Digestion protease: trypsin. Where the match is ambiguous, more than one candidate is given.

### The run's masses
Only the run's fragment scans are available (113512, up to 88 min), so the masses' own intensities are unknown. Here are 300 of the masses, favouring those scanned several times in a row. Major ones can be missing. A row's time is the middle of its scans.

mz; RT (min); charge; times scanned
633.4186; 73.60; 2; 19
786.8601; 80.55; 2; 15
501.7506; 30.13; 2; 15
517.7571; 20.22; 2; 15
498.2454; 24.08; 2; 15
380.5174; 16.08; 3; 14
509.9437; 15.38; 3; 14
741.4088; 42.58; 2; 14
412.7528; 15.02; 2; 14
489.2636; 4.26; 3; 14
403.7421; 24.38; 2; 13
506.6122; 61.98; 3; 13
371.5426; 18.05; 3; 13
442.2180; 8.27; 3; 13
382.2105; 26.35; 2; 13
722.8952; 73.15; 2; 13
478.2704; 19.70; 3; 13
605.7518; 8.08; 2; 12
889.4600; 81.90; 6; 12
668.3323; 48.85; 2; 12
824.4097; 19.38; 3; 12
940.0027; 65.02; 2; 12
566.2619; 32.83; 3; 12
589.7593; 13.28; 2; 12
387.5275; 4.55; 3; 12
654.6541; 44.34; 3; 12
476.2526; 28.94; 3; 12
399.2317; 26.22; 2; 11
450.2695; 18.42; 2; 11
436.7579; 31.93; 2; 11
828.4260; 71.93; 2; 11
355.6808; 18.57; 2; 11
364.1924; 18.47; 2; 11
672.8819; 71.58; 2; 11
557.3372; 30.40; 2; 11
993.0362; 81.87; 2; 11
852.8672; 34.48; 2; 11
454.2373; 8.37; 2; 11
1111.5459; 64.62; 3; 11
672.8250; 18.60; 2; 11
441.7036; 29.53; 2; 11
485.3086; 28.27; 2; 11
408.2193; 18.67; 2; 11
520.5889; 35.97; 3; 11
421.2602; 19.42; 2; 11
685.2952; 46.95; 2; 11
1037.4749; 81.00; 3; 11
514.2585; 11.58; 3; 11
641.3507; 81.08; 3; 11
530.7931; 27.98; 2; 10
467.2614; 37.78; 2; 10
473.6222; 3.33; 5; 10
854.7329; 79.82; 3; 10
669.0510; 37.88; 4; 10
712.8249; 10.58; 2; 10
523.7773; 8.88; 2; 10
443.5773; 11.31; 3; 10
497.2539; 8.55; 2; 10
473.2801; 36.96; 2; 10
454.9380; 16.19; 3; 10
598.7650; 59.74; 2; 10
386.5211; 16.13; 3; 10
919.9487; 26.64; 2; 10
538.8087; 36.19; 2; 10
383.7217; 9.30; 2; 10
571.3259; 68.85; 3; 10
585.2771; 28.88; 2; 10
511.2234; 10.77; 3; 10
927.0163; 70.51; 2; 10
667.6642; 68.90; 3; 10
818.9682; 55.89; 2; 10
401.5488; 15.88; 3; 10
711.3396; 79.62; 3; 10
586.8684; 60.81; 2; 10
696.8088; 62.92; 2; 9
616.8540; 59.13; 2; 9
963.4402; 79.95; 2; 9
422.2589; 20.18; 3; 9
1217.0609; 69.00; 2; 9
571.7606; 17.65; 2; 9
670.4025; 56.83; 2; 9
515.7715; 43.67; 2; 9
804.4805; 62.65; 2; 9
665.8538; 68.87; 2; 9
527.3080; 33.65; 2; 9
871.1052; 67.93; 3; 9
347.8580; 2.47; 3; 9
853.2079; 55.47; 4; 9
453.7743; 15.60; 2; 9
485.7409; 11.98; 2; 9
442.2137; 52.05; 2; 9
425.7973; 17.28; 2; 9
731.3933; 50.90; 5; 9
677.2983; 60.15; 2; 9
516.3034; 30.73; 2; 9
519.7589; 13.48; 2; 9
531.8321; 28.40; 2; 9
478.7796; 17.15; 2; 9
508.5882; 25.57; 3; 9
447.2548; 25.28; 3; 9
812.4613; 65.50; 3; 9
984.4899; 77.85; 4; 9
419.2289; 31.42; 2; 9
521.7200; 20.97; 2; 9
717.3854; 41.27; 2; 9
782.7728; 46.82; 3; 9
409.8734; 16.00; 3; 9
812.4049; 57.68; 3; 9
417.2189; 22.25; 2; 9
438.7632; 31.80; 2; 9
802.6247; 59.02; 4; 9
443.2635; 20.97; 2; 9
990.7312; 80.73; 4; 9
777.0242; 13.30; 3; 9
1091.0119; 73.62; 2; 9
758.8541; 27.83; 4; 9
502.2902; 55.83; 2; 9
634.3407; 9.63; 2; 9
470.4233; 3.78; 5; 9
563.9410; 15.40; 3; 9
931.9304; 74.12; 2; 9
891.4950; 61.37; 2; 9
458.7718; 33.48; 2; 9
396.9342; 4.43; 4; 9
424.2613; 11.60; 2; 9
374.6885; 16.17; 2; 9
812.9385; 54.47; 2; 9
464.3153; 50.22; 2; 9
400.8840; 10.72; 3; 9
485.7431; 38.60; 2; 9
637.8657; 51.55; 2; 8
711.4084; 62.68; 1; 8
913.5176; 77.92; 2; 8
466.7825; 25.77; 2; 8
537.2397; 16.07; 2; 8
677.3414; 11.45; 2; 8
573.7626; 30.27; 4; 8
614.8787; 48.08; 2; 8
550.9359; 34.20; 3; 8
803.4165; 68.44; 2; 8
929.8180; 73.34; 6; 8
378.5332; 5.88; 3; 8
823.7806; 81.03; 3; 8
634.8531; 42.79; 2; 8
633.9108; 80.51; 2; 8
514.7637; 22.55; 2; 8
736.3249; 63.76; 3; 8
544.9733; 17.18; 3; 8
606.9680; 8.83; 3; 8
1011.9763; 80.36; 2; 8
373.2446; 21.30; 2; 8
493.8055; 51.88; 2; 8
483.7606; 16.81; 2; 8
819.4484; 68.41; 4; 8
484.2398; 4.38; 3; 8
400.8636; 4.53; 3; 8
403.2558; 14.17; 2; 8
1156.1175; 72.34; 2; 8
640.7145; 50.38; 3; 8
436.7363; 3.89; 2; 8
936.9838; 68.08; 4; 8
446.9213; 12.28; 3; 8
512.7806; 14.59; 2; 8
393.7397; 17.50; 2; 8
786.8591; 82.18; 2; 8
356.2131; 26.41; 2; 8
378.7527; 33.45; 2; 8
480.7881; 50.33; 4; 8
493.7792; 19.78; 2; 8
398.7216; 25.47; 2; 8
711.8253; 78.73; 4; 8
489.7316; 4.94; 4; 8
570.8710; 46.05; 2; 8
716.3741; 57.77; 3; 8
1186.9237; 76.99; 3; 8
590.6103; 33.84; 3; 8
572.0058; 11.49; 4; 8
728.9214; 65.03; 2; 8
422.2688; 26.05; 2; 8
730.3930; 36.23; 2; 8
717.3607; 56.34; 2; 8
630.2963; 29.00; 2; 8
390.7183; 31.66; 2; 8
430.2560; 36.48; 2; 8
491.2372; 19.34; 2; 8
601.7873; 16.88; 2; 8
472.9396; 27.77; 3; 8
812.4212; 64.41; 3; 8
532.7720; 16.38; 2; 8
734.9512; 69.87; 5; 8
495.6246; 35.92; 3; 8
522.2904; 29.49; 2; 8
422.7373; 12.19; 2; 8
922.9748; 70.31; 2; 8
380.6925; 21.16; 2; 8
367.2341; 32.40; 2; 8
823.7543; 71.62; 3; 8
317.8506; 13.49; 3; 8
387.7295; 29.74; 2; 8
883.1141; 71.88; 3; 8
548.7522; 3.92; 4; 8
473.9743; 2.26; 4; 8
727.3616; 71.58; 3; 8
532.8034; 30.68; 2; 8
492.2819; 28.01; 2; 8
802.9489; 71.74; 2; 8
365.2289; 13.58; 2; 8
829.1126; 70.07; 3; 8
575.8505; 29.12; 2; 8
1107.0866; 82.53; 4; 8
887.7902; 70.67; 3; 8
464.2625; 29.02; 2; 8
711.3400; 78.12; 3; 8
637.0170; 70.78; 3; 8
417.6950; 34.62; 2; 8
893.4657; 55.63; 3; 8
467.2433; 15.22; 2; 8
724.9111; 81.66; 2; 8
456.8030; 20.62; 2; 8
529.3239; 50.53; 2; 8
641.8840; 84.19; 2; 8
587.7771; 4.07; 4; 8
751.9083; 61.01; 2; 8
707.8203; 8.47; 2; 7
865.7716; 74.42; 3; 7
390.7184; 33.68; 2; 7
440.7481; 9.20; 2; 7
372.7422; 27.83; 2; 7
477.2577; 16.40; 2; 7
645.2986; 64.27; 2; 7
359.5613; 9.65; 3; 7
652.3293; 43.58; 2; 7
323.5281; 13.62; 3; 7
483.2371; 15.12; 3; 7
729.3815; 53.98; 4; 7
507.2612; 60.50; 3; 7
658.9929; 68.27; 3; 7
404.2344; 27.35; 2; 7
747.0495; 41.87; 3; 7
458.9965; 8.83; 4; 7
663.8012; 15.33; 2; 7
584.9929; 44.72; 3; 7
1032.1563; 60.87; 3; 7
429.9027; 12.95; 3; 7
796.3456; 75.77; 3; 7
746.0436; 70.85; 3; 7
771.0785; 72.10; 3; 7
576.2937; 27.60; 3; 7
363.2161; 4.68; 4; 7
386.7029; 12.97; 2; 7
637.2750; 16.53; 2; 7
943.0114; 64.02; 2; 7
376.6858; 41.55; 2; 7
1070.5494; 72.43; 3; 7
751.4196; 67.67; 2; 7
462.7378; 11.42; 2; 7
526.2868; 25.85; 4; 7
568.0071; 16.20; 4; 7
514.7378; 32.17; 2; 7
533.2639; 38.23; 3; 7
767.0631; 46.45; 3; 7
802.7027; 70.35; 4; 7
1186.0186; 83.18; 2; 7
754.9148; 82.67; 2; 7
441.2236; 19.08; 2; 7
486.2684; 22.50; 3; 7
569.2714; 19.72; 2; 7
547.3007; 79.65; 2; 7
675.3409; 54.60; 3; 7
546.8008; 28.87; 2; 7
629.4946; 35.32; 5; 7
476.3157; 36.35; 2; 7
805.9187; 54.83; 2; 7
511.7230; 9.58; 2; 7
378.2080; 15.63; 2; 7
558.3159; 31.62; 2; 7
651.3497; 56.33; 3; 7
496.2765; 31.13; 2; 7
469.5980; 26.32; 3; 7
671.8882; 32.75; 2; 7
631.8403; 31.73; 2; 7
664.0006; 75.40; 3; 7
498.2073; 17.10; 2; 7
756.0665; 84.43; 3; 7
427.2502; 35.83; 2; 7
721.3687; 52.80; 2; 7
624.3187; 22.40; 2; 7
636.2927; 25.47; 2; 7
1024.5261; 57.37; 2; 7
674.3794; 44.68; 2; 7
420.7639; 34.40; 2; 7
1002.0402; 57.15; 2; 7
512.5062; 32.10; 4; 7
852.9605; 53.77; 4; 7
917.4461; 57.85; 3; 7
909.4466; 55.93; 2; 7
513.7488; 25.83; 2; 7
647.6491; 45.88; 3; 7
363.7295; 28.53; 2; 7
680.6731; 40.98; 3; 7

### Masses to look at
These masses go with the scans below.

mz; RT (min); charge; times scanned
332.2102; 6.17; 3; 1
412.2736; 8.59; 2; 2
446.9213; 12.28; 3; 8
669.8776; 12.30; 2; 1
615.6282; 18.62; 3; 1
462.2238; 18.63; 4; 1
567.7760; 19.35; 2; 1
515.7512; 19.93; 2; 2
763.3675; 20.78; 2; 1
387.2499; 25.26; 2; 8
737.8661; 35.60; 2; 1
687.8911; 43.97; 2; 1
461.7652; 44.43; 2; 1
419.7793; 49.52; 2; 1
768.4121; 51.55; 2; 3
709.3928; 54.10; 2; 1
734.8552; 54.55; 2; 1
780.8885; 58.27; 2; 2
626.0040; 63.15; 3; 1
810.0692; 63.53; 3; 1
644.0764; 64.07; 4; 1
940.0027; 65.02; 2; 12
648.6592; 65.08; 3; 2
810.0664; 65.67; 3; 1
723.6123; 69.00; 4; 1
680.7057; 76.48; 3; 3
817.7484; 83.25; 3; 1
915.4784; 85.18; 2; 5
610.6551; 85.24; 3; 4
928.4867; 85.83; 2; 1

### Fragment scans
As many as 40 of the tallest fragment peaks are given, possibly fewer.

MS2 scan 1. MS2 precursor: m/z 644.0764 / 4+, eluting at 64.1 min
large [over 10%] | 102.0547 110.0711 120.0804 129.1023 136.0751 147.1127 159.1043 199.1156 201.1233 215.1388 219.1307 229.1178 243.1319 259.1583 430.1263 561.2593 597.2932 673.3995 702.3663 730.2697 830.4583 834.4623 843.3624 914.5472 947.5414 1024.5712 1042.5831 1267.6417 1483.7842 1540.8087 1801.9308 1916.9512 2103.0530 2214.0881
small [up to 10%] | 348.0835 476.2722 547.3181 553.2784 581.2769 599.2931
Proposed sequence: DLLESVDNFGHALNAFKPETVEK
Est. probability: 90%
Ions assigned: {"102.05": "E immonium", "110.07": "H immonium", "120.08": "F immonium", "129.10": "y(1)-H2O+", "147.11": "y(1)+", "201.12": "a(2)+", "215.14": "int. LE-CO", "229.12": "b(2)+", "243.13": "int. LE", "476.27": "y(4)+", "702.37": "y(6)+", "830.46": "y(7)+", "1483.78": "y(13)+", "1540.81": "y(14)+", "1801.93": "y(16)+", "1916.95": "y(17)+", "2103.05": "y(19)+", "2214.09": "y(20)-H2O+"}

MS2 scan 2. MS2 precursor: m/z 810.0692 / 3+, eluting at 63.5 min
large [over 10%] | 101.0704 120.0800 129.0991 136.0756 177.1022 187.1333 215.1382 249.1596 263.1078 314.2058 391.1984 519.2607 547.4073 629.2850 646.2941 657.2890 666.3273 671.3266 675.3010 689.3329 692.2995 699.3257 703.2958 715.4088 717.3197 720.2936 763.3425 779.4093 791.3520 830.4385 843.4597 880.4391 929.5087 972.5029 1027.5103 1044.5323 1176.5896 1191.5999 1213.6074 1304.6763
Proposed sequence: GFPIKEDFLEQSEELFGAKPM(+15.99)
Est. probability: 75%
Other contenders: GFPIKEDFLEQSEELFGAKP(+15.99)M - 15%
Ions assigned for the leading candidate: {"101.07": "Q immonium", "120.08": "F immonium", "177.10": "a(2)+", "263.11": "y(2)+", "391.20": "y(3)+", "519.26": "y(5)+", "666.33": "y(6)+", "715.41": "y(7)-CH4SO+", "779.41": "y(7)+", "1176.59": "b(10)+", "1304.68": "b(11)+"}

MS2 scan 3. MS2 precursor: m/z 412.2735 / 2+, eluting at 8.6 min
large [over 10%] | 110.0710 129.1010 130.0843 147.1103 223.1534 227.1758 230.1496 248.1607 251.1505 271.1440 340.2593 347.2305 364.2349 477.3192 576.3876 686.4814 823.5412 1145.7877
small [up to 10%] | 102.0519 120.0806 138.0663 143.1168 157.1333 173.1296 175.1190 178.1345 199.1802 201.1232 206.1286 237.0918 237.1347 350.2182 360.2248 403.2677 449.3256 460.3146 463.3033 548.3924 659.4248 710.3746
Proposed sequence: HLILVTK
Est. probability: 99%
Ions assigned: {"110.07": "H immonium", "129.10": "y(1)-H2O+", "130.08": "y(1)-NH3+", "173.13": "int. VT-CO", "199.18": "int. LI-CO", "201.12": "int. VT", "223.15": "a(2)+", "227.18": "int. LI", "230.15": "y(2)-H2O+", "248.16": "y(2)+", "251.15": "b(2)+", "340.26": "int. LIL", "347.23": "y(3)+", "364.23": "b(3)+", "403.27": "prec-H2O++", "449.33": "a(4)+", "460.31": "y(4)+", "477.32": "b(4)+", "548.39": "a(5)+", "576.39": "b(5)+", "659.42": "b(6)-H2O+", "686.48": "y(6)+", "823.54": "prec+"}

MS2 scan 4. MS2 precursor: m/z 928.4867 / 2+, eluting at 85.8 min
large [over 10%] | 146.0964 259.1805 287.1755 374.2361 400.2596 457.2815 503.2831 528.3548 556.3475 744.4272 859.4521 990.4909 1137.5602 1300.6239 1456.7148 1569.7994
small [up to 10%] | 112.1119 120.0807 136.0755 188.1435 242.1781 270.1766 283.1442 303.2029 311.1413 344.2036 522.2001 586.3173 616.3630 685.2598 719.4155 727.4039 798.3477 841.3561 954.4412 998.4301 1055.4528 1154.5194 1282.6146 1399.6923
Proposed sequence: (+26.02)-LFLGVYFMDQIEAGVK
Est. probability: 85%
Other contenders: something else - 15%
Ions assigned: {"112.11": "a(1)+", "120.08": "F immonium", "136.08": "Y immonium", "259.18": "a(2)+", "283.14": "int. YF-CO", "287.18": "b(2)+", "303.20": "y(3)+", "311.14": "int. YF", "374.24": "y(4)+", "400.26": "b(3)+", "457.28": "b(4)+", "503.28": "y(5)+", "522.20": "int. FMDQ", "528.35": "a(5)+", "556.35": "b(5)+", "616.36": "y(6)+", "719.42": "b(6)+", "727.40": "y(7)-NH3+", "744.43": "y(7)+", "859.45": "y(8)+", "990.49": "y(9)+", "1137.56": "y(10)+", "1282.61": "y(11)-H2O+", "1300.62": "y(11)+", "1399.69": "y(12)+", "1456.71": "y(13)+", "1569.80": "y(14)+"}

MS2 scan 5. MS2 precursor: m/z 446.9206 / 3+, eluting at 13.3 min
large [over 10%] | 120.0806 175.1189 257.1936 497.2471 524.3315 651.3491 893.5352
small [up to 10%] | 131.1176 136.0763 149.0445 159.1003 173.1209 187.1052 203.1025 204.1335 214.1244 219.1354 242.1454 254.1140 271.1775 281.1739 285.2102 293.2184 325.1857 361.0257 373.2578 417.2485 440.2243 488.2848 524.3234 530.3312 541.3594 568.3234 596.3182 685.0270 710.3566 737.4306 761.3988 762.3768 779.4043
Proposed sequence: ARPDGVNVINVGK
Est. probability: 90%
Ions assigned: {"187.11": "y(2)-NH3+", "204.13": "y(2)+", "417.25": "y(4)+", "440.22": "b(4)+", "497.25": "b(5)+", "530.33": "y(5)+", "568.32": "b(11)++", "596.32": "b(6)+", "710.36": "b(7)+"}
Likely co-fragmented peptide: LQYDVVR, charge 2, m/z 446.75; its peaks: y(1)+ 175.12, y(3)+ 373.26, y(4)+ 488.28, y(5)+ 651.35, y(6)+ 779.40

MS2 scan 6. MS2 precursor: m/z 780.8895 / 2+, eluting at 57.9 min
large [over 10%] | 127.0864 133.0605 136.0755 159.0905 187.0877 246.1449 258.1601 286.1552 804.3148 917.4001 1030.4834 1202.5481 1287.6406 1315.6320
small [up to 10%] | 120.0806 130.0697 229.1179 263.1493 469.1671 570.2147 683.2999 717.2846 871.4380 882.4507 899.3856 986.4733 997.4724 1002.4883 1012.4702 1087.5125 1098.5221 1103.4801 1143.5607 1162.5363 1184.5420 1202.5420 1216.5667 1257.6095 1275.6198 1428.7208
Proposed sequence: VWLSFTHDTDILN
Est. probability: 90%
Other contenders: VWLSFTHDTDIIN - 10%
Ions assigned for the leading candidate: {"120.08": "F immonium", "133.06": "y(1)+", "159.09": "W immonium", "229.12": "y(2)-NH3+", "246.14": "y(2)+", "258.16": "a(2)+", "286.16": "b(2)+", "469.17": "int. HDTD", "871.44": "b(7)+", "986.47": "b(8)+", "1087.51": "b(9)+", "1162.54": "y(10)+", "1184.54": "b(10)-H2O+", "1202.55": "b(10)+", "1257.61": "y(11)-H2O+", "1275.62": "y(11)+", "1287.64": "a(11)+", "1315.63": "b(11)+", "1428.72": "b(12)+"}

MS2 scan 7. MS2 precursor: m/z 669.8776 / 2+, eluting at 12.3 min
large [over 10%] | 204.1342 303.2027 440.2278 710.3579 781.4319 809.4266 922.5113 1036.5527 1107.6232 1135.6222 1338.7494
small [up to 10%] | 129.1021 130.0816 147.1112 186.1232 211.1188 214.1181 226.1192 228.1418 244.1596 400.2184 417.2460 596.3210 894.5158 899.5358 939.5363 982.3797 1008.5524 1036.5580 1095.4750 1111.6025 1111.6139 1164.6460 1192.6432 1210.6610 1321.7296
Same neutral mass as scan 5, in a different charge state. The peaks in common include scan 5's b(4)+, b(6)+, b(7)+, y(2)+ and y(4)+.
Proposed sequence: ARPDGVNVINVGK
Est. probability: 99%
Ions assigned: {"129.10": "y(1)-H2O+", "147.11": "y(1)+", "186.12": "y(2)-H2O+", "204.13": "y(2)+", "211.12": "b(2)-NH3+", "214.12": "int. VN", "303.20": "y(3)+", "400.22": "y(4)-NH3+", "417.25": "y(4)+", "440.23": "b(4)+", "596.32": "b(6)+", "710.36": "b(7)+", "781.43": "a(8)+", "809.43": "b(8)+", "894.52": "a(9)+", "899.54": "y(9)+", "922.51": "b(9)+", "1008.55": "a(10)+", "1036.55": "b(10)+", "1107.62": "a(11)+", "1111.61": "y(11)+", "1135.62": "b(11)+", "1164.65": "a(12)+", "1192.64": "b(12)+", "1338.75": "prec+"}

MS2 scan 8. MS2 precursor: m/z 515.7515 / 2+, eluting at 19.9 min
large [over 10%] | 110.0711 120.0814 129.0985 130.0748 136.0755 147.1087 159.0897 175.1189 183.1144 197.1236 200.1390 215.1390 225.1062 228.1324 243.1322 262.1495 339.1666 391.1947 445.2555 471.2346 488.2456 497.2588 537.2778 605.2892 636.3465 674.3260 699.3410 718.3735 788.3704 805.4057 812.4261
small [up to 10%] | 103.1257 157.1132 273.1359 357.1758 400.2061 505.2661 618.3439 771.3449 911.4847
Proposed sequence: ELNWPESR
Est. probability: 99%
Ions assigned: {"159.09": "W immonium", "175.12": "y(1)+", "215.14": "a(2)+", "243.13": "b(2)+", "262.15": "y(2)+", "339.17": "b(3)-H2O+", "357.18": "b(3)+", "391.19": "y(3)+", "488.25": "y(4)+", "674.33": "y(5)+", "771.34": "y(6)-NH3+", "788.37": "y(6)+"}
Likely co-fragmented peptide: SHVNVVVIGHVDSGK, charge 3, m/z 516.28; its peaks: b(5)+ 537.28, b(6)+ 636.35, y(7)+ 699.34, y(8)+ 812.43

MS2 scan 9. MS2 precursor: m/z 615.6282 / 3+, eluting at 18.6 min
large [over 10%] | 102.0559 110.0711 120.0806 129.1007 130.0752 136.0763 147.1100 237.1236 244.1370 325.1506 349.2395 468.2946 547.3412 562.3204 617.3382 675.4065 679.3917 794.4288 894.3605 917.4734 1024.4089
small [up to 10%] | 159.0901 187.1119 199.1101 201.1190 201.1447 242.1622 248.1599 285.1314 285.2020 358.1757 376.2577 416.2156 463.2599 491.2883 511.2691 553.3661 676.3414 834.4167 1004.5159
Proposed sequence: TYFHETDEFIADKTK
Est. probability: 99%
Ions assigned: {"102.06": "E immonium", "110.07": "H immonium", "120.08": "F immonium", "136.08": "Y immonium", "147.11": "y(1)+", "237.12": "a(2)+", "248.16": "y(2)+", "376.26": "y(3)+", "416.22": "int. ADKT", "491.29": "y(4)+", "562.32": "y(5)+", "675.41": "y(6)+", "894.36": "b(7)+"}

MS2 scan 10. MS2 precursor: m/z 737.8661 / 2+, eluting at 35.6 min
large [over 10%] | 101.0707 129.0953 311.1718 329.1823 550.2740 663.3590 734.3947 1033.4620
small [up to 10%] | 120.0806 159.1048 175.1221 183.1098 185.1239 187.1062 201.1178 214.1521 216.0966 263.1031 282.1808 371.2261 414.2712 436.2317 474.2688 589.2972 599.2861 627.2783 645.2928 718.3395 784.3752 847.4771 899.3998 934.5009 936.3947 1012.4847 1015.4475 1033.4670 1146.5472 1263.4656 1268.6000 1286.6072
Proposed sequence: LSQIPSMEDAIDR
Est. probability: 99%
Ions assigned: {"101.07": "Q immonium", "175.12": "y(1)+", "183.11": "b(2)-H2O+", "216.10": "int. SQ", "311.17": "b(3)-H2O+", "329.18": "b(3)+", "474.27": "y(4)+", "589.30": "y(5)+", "718.34": "y(6)+", "1015.45": "y(9)-H2O+", "1033.46": "y(9)+", "1146.55": "y(10)+"}

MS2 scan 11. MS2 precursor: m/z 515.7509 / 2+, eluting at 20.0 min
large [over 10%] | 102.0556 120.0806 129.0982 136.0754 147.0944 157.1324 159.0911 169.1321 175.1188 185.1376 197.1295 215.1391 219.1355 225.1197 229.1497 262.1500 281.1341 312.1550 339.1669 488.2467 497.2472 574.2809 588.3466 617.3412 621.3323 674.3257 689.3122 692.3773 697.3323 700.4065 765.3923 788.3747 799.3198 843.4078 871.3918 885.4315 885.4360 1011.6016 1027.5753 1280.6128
The same precursor as scan 8 and at about the same time. Shared peaks include scan 8's y(1)+, y(2)+, y(4)+, y(5)+ and y(6)+.
Proposed sequence: ELNWPESR
Est. probability: 99%
Ions assigned: {"102.06": "a(1)+", "159.09": "W immonium", "175.12": "y(1)+", "215.14": "a(2)+", "262.15": "y(2)+", "339.17": "b(3)-H2O+", "488.25": "y(4)+", "674.33": "y(5)+", "788.37": "y(6)+"}

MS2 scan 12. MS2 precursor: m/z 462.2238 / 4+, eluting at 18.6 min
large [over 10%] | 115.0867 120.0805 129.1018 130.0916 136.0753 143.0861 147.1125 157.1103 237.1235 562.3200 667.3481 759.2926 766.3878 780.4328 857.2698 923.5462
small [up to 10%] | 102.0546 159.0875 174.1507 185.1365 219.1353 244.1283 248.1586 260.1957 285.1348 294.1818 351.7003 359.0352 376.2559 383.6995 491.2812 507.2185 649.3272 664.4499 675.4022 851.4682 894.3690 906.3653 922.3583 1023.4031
Proposed sequence: TYFHETDEFIADKTK at M+1
Est. probability: 99%
Ions assigned: {"102.05": "E immonium", "120.08": "F immonium", "129.10": "y(1)-H2O+", "136.08": "Y immonium", "147.11": "y(1)+", "237.12": "a(2)+", "248.16": "y(2)+", "376.26": "y(3)+", "491.28": "y(4)+", "562.32": "y(5)+", "675.40": "y(6)+", "894.37": "b(7)+", "1023.40": "b(8)+"}

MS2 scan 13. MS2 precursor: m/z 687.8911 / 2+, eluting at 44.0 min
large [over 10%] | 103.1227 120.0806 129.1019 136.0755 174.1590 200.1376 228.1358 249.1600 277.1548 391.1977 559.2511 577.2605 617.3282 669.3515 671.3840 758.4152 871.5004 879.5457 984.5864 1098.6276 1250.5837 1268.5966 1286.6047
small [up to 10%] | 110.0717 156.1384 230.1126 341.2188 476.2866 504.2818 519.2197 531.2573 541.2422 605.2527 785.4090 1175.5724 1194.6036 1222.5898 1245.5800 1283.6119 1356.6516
Proposed sequence: YLNILSPTQVAR
Est. probability: 90%
Ions assigned: {"136.08": "Y immonium", "200.14": "int. LN-CO", "228.14": "int. LN", "230.11": "int. TQ", "249.16": "a(2)+", "277.15": "b(2)+", "341.22": "int. LNI", "391.20": "b(3)+", "476.29": "a(4)+", "504.28": "b(4)+", "671.38": "y(6)+", "758.42": "y(7)+", "871.50": "y(8)+", "984.59": "y(9)+", "1098.63": "y(10)+"}

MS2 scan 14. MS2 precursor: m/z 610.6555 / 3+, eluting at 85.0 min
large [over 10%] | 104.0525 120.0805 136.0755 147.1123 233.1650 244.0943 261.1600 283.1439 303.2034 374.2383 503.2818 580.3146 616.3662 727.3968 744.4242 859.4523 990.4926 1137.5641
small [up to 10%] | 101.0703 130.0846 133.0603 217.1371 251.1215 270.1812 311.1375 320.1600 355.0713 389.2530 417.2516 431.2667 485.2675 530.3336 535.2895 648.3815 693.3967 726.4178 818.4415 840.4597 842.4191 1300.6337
Relative to scan 4, the neutral mass is about 26.01 Da lighter. The peaks in common include scan 4's y(3)+, y(5)+, y(6)+, y(7)+, y(8)+, y(9)+, y(10)+ and y(11)+. Moved by the same mass: scan 4's b(2)+ to 261.16, b(4)+ to 431.27, b(5)+ to 530.33, b(6)+ to 693.40.
Proposed sequence: LFLGVYFMDQIEAGVK
Est. probability: 99%
Ions assigned: {"101.07": "Q immonium", "104.05": "M immonium", "120.08": "F immonium", "130.08": "y(1)-NH3+", "136.08": "Y immonium", "147.11": "y(1)+", "233.17": "a(2)+", "244.09": "int. DQ", "261.16": "b(2)+", "270.18": "int. LGV", "283.14": "int. YF-CO", "303.20": "y(3)+", "311.14": "int. YF", "320.16": "int. GVY", "417.25": "int. FLGV", "431.27": "b(4)+", "485.27": "y(5)-H2O+", "503.28": "y(5)+", "530.33": "b(5)+", "616.37": "y(6)+", "693.40": "b(6)+", "726.42": "y(7)-H2O+", "727.40": "y(7)-NH3+", "744.42": "y(7)+", "840.46": "b(7)+", "842.42": "y(8)-NH3+", "859.45": "y(8)+", "990.49": "y(9)+", "1137.56": "y(10)+", "1300.63": "y(11)+"}

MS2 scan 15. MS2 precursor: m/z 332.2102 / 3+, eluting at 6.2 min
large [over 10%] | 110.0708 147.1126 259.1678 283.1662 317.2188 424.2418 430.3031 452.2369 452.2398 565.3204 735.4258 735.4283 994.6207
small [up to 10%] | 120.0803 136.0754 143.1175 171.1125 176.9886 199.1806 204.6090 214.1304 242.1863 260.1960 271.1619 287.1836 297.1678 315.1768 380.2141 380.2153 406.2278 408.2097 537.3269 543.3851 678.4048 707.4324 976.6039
Proposed sequence: RGTHILGIK
Est. probability: 99%
Ions assigned: {"110.07": "H immonium", "143.12": "int. LG-CO", "147.11": "y(1)+", "171.11": "int. LG", "214.13": "b(2)+", "242.19": "y(2)-H2O+", "260.20": "y(2)+", "283.17": "b(5)++", "287.18": "a(3)+", "297.17": "b(3)-H2O+", "315.18": "b(3)+", "317.22": "y(3)+", "424.24": "a(4)+", "430.30": "y(4)+", "452.24": "b(4)+", "537.33": "a(5)+", "543.39": "y(5)+", "565.32": "b(5)+", "678.40": "b(6)+", "707.43": "a(7)+", "735.43": "b(7)+", "994.62": "prec+"}

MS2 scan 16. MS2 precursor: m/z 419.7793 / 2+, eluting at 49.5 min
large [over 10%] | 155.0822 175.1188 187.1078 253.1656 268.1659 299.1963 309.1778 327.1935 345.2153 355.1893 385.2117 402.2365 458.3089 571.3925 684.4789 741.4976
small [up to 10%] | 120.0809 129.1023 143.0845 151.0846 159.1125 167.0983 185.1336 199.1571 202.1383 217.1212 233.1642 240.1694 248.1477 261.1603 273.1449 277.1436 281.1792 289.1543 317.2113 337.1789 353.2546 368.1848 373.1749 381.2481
Proposed sequence: PGLIIVAR
Est. probability: 98%
Ions assigned: {"155.08": "b(2)+", "175.12": "y(1)+", "240.17": "a(3)+", "268.17": "b(3)+", "353.25": "a(4)+", "381.25": "b(4)+", "458.31": "y(4)+", "571.39": "y(5)+", "684.48": "y(6)+", "741.50": "y(7)+"}

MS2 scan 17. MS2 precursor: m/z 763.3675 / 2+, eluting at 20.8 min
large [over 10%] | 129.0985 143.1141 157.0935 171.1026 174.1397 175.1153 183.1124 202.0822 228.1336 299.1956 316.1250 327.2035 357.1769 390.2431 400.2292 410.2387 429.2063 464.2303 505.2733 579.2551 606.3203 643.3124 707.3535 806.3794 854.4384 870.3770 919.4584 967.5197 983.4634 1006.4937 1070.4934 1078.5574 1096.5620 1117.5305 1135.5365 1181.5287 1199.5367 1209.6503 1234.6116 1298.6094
Proposed sequence: VGAVESLYQDM(+15.99)AAR
Est. probability: 99%
Ions assigned: {"228.13": "b(3)+", "327.20": "b(4)+", "357.18": "int. GAVE", "400.23": "y(4)-CH4SO+", "464.23": "y(4)+", "579.26": "y(5)+", "643.31": "y(6)-CH4SO+", "806.38": "y(7)-CH4SO+", "870.38": "y(7)+", "919.46": "y(8)-CH4SO+", "983.46": "y(8)+", "1006.49": "y(9)-CH4SO+", "1070.49": "y(9)+", "1135.54": "y(10)-CH4SO+", "1181.53": "y(10)-H2O+", "1199.54": "y(10)+", "1234.61": "y(11)-CH4SO+", "1298.61": "y(11)+"}

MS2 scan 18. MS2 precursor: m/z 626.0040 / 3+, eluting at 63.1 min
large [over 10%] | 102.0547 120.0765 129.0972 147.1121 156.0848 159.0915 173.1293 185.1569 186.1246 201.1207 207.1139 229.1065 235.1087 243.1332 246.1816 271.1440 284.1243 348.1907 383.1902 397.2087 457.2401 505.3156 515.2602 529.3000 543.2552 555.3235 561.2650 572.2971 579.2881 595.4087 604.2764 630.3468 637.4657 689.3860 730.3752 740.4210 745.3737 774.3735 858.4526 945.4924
Proposed sequence: LVSFIELESIDTPADVK
Est. probability: 99%
Ions assigned: {"102.05": "E immonium", "147.11": "y(1)+", "246.18": "y(2)+", "284.12": "int. PAD", "348.19": "int. SFI", "383.19": "int. PADV", "529.30": "y(5)+", "630.35": "y(6)+", "689.39": "b(6)+", "745.37": "y(7)+", "858.45": "y(8)+", "945.49": "y(9)+"}

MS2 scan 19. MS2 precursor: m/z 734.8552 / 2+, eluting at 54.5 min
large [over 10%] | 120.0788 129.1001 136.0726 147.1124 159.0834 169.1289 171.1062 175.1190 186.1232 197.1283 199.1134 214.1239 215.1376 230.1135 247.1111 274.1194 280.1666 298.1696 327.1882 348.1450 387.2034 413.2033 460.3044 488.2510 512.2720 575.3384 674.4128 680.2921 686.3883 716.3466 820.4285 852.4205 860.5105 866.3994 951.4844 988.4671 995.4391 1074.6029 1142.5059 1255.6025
Proposed sequence: NVLFESVFDENR
Est. probability: 99%
Ions assigned: {"120.08": "F immonium", "175.12": "y(1)+", "186.12": "a(2)+", "680.29": "y(5)+", "866.40": "y(7)+", "995.44": "y(8)+", "1142.51": "y(9)+", "1255.60": "y(10)+"}

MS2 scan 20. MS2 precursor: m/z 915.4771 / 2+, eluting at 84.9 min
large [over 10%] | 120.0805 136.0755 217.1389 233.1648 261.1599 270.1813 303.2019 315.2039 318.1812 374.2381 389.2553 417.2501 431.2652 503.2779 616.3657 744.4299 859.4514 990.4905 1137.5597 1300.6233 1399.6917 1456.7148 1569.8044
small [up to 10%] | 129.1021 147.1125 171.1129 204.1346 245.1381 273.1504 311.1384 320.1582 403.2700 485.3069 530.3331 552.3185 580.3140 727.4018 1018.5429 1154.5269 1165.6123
Same neutral mass as scan 14, in a different charge state and at about the same time. Recurring here: scan 14's y(3)+, y(5)+, y(6)+, y(7)+, y(8)+, y(9)+, y(10)+ and y(11)+.
Proposed sequence: LFLGVYFMDQIEAGVK
Est. probability: 99%
Ions assigned: {"120.08": "F immonium", "129.10": "y(1)-H2O+", "136.08": "Y immonium", "147.11": "y(1)+", "171.11": "int. LG", "233.16": "a(2)+", "261.16": "b(2)+", "270.18": "int. LGV", "303.20": "y(3)+", "311.14": "int. YF", "318.18": "int. FLG", "320.16": "int. GVY", "403.27": "a(4)+", "417.25": "int. FLGV", "431.27": "b(4)+", "503.28": "y(5)+", "530.33": "b(5)+", "616.37": "y(6)+", "727.40": "y(7)-NH3+", "744.43": "y(7)+", "859.45": "y(8)+", "990.49": "y(9)+", "1137.56": "y(10)+", "1300.62": "y(11)+", "1399.69": "y(12)+", "1456.71": "b(12)+", "1569.80": "y(14)+"}

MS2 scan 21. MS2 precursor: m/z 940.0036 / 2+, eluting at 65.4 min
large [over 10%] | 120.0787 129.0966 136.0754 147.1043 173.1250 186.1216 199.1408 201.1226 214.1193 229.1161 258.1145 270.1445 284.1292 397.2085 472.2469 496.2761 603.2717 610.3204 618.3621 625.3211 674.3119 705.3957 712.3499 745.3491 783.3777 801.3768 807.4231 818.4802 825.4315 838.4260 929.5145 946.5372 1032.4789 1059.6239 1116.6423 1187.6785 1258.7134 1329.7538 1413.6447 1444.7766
Proposed sequence: SSIFDAAAGIQLSPQFVK
Est. probability: 99%
Ions assigned: {"120.08": "F immonium", "201.12": "int. SI", "214.12": "int. AAA", "270.14": "b(3)-H2O+", "603.27": "b(6)-H2O+", "618.36": "y(5)+", "674.31": "b(7)-H2O+", "705.40": "y(6)+", "745.35": "b(8)-H2O+", "818.48": "y(7)+", "929.51": "y(8)-NH3+", "946.54": "y(8)+", "1059.62": "y(9)+", "1116.64": "y(10)+", "1187.68": "y(11)+", "1258.71": "y(12)+", "1329.75": "y(13)+", "1444.78": "y(14)+"}

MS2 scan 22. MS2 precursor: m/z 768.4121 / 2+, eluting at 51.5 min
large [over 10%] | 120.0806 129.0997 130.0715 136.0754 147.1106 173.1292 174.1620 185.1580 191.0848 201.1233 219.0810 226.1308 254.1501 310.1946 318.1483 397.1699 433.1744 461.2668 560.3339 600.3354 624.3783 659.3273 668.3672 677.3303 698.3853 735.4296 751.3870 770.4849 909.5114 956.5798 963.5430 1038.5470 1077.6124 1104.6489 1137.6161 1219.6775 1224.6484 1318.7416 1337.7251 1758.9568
Proposed sequence: M(+15.99)AVDFSVPLVTNVK
Est. probability: 99%
Ions assigned: {"120.08": "F immonium", "147.11": "y(1)+", "191.08": "a(2)+", "219.08": "b(2)+", "254.15": "b(3)-CH4SO+", "318.15": "b(3)+", "433.17": "b(4)+", "461.27": "y(4)+", "560.33": "y(5)+", "770.48": "y(7)+", "956.58": "y(9)+"}

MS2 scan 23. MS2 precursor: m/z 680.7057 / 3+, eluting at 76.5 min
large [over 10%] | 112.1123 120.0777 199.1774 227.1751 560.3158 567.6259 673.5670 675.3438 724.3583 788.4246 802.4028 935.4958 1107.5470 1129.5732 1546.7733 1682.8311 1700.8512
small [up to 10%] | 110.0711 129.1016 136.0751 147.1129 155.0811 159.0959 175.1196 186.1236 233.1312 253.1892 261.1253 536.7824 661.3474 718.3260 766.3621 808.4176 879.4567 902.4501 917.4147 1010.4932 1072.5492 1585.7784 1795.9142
Proposed sequence: LILPGVGNFGHFLDNLASR
Est. probability: 99%
Ions assigned: {"110.07": "H immonium", "155.08": "int. PG", "175.12": "y(1)+", "199.18": "a(2)+", "227.18": "b(2)+", "536.78": "y(9)++", "560.32": "y(5)+", "567.63": "y(16)+++", "675.34": "y(6)+", "724.36": "y(13)++", "788.42": "y(7)+", "802.40": "y(15)++", "935.50": "y(8)+", "1072.55": "y(9)+", "1129.57": "y(10)+", "1546.77": "y(14)+", "1585.78": "y(15)-H2O+", "1682.83": "y(16)-H2O+", "1700.85": "y(16)+", "1795.91": "y(17)-H2O+"}

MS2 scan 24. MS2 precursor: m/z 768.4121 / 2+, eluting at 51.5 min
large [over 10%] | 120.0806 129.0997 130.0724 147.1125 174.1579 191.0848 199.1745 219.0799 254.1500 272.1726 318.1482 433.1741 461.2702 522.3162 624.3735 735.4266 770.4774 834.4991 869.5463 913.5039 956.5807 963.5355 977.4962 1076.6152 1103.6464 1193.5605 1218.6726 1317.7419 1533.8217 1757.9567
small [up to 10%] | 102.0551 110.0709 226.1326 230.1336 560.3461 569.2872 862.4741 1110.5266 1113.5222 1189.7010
The same precursor as scan 22 and at about the same time. The peaks in common include that scan's b(2)+, b(3)+, b(4)+, y(1)+, y(4)+, y(5)+, y(7)+ and y(9)+.
Proposed sequence: M(+15.99)AVDFSVPLVTNVK
Est. probability: 99%
Ions assigned: {"120.08": "F immonium", "147.11": "y(1)+", "191.08": "a(2)+", "219.08": "b(2)+", "254.15": "b(3)-CH4SO+", "318.15": "b(3)+", "433.17": "b(4)+", "461.27": "y(4)+", "560.35": "y(5)+", "624.37": "int. PLVTNV", "770.48": "y(7)+", "869.55": "y(8)+", "956.58": "y(9)+", "1103.65": "y(10)+", "1218.67": "y(11)+", "1317.74": "y(12)+"}

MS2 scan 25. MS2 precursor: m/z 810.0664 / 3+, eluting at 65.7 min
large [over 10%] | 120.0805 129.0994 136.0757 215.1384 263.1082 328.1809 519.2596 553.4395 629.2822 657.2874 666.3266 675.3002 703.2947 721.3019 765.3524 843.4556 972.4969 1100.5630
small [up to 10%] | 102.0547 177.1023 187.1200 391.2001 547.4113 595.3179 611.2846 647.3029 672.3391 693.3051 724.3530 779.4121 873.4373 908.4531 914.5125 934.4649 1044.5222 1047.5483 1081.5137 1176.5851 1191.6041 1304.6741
Proposed sequence: GFPIKEDFLEQSEELFGAKPM(+15.99)
Est. probability: 80%
Other contenders: GFPIKEDFLEQSEELFGAKP(+15.99)M - 20%
Ions assigned for the leading candidate: {"102.05": "E immonium", "120.08": "F immonium", "177.10": "a(2)+", "263.11": "y(2)+", "391.20": "y(3)+", "519.26": "y(5)+", "666.33": "y(6)+", "779.41": "y(7)+", "908.45": "y(8)+", "934.46": "b(8)+", "1047.55": "b(9)+", "1176.59": "b(10)+"}

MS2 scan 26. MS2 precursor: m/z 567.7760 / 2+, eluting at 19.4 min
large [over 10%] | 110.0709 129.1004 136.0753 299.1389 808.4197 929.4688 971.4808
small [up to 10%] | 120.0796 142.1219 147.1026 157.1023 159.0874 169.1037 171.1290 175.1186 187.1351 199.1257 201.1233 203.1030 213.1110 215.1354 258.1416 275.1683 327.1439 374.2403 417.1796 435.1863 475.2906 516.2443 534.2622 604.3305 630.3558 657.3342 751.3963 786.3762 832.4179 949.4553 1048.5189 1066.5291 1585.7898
Proposed sequence: YYGFETVQK
Est. probability: 99%
Ions assigned: {"120.08": "F immonium", "136.08": "Y immonium", "201.12": "int. TV", "258.14": "y(2)-NH3+", "275.17": "y(2)+", "299.14": "a(2)+", "374.24": "y(3)+", "435.19": "int. GFET", "475.29": "y(4)+", "604.33": "y(5)+", "751.40": "y(6)+", "808.42": "y(7)+", "971.48": "y(8)+"}

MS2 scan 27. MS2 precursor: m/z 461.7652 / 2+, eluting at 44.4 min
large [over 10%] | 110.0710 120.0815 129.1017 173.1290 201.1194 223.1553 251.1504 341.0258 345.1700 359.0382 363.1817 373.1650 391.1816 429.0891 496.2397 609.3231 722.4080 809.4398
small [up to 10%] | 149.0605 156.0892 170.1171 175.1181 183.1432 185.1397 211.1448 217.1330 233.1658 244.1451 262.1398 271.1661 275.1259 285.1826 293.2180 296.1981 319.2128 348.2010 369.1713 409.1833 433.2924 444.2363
Proposed sequence: ISILSFDK
Est. probability: 75%
Other contenders: SILLAYDK - 25%
Ions assigned for the leading candidate: {"120.08": "F immonium", "129.10": "y(1)-H2O+", "173.13": "a(2)+", "262.14": "y(2)+", "296.20": "b(3)-H2O+", "496.24": "y(4)+", "609.32": "y(5)+", "722.41": "y(6)+", "809.44": "y(7)+"}

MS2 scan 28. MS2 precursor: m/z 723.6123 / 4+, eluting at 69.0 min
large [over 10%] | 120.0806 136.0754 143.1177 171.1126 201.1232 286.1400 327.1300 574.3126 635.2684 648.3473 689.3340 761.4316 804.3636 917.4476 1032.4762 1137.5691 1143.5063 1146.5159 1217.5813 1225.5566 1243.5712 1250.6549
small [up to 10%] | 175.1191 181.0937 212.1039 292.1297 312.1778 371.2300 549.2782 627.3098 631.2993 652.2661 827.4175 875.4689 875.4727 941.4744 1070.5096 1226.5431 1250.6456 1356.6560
Proposed sequence: GLDIPNVTHVINFDLPNDIDDYVHR
Est. probability: 99%
Ions assigned: {"120.08": "F immonium", "136.08": "Y immonium", "143.12": "a(2)+", "171.11": "b(2)+", "175.12": "y(1)+", "201.12": "int. VT", "212.10": "int. PN", "286.14": "b(3)+", "312.18": "y(2)+", "327.13": "int. PND", "549.28": "int. PNVTH", "574.31": "y(4)+", "648.35": "int. PNVTHV", "689.33": "y(5)+", "804.36": "y(6)+", "917.45": "y(7)+", "1032.48": "y(8)+", "1146.52": "y(9)+", "1225.56": "y(10)-H2O+", "1226.54": "y(10)-NH3+", "1243.57": "y(10)+", "1356.66": "y(11)+"}
Likely co-fragmented peptide: YQVGDHITGGDIFGTIFENSLLDDHK, charge 4, m/z 723.60; its peaks: b(2)+ 292.13, y(5)+ 627.31, y(8)+ 941.47, y(9)+ 1070.51, b(11)+ 1143.51, y(10)+ 1217.58

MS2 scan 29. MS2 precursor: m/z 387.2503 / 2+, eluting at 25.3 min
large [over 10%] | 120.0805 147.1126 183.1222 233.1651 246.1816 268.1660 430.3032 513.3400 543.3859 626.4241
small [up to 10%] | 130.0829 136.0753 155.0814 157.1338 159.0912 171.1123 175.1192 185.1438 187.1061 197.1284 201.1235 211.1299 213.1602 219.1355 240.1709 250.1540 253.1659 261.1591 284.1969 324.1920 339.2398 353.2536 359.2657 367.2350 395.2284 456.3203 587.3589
Proposed sequence: FLGPIVK
Est. probability: 95%
Ions assigned: {"120.08": "F immonium", "147.11": "y(1)+", "155.08": "int. GP", "171.11": "int. LG", "213.16": "int. IV", "233.17": "a(2)+", "246.18": "y(2)+", "261.16": "b(2)+", "268.17": "int. LGP", "359.27": "y(3)+", "367.24": "int. GPIV", "456.32": "y(4)+", "513.34": "y(5)+", "626.42": "y(6)+"}

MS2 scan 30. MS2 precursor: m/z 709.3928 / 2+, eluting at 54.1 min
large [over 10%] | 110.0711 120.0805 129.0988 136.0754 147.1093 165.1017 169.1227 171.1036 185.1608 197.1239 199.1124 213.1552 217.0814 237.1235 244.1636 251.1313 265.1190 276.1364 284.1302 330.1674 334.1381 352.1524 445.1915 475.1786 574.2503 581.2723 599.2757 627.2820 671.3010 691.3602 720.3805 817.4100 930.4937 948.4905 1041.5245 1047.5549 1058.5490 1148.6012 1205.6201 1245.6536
Proposed sequence: IVFQLYN(-17.03)DVVPK
Est. probability: 35%
Other contenders: something else - 65%
Ions assigned: {"120.08": "F immonium", "136.08": "Y immonium", "244.16": "y(2)+", "475.18": "int. YN(-17.03)DV", "817.41": "y(7)+", "930.49": "y(8)+", "1041.52": "y(9)-NH3+", "1058.55": "y(9)+", "1205.62": "y(10)+"}

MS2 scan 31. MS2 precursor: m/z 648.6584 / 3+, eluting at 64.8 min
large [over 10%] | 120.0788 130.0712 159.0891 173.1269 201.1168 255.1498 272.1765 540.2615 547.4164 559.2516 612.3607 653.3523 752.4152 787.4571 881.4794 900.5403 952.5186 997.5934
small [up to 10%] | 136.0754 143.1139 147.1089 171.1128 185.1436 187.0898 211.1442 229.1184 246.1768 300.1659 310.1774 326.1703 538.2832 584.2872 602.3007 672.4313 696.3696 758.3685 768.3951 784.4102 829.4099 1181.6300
Proposed sequence: not identified

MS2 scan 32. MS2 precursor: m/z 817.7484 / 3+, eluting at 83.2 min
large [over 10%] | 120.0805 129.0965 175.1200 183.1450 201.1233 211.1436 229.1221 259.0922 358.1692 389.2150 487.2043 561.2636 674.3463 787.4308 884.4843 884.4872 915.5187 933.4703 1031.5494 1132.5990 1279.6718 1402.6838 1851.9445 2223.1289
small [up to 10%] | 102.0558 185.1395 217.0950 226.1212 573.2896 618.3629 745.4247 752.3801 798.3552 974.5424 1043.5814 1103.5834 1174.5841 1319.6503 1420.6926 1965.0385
Proposed sequence: DIEEISELDKFTFPIIGDVDR
Est. probability: 99%
Ions assigned: {"102.06": "E immonium", "120.08": "F immonium", "175.12": "y(1)+", "201.12": "a(2)+", "211.14": "int. PI", "229.12": "b(2)+", "259.09": "int. EE", "389.22": "y(3)+", "487.20": "b(4)+", "561.26": "y(5)+", "674.35": "y(6)+", "787.43": "y(7)+", "798.36": "b(7)-H2O+", "884.48": "y(8)+", "1031.55": "y(9)+", "1132.60": "y(10)+", "1279.67": "y(11)+", "1319.65": "b(11)+", "1402.68": "b(12)-H2O+", "1420.69": "b(12)+", "1851.94": "y(16)+", "1965.04": "y(17)+", "2223.13": "y(19)+"}

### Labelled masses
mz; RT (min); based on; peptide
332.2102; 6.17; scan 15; RGTHILGIK
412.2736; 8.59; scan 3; HLILVTK
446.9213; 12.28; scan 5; ARPDGVNVINVGK
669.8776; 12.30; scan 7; ARPDGVNVINVGK
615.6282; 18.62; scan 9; TYFHETDEFIADKTK
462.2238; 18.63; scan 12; TYFHETDEFIADKTK at M+1
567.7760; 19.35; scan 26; YYGFETVQK
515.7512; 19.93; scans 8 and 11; ELNWPESR
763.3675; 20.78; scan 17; VGAVESLYQDM(+15.99)AAR
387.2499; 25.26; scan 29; FLGPIVK
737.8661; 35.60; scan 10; LSQIPSMEDAIDR
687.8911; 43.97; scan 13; YLNILSPTQVAR
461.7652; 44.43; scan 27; ISILSFDK (uncertain)
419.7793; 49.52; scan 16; PGLIIVAR
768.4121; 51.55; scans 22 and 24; M(+15.99)AVDFSVPLVTNVK
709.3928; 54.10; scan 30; IVFQLYN(-17.03)DVVPK (only a guess)
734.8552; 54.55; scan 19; NVLFESVFDENR
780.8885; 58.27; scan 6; VWLSFTHDTDILN
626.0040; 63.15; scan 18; LVSFIELESIDTPADVK
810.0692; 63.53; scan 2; GFPIKEDFLEQSEELFGAKPM(+15.99) (site uncertain)
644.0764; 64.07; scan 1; DLLESVDNFGHALNAFKPETVEK
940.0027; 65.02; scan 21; SSIFDAAAGIQLSPQFVK
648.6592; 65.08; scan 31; not assigned
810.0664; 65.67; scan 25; GFPIKEDFLEQSEELFGAKPM(+15.99) (site uncertain)
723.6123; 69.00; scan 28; GLDIPNVTHVINFDLPNDIDDYVHR
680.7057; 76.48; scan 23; LILPGVGNFGHFLDNLASR
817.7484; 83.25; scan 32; DIEEISELDKFTFPIIGDVDR
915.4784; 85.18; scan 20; LFLGVYFMDQIEAGVK
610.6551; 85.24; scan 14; LFLGVYFMDQIEAGVK
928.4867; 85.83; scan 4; (+26.02)-LFLGVYFMDQIEAGVK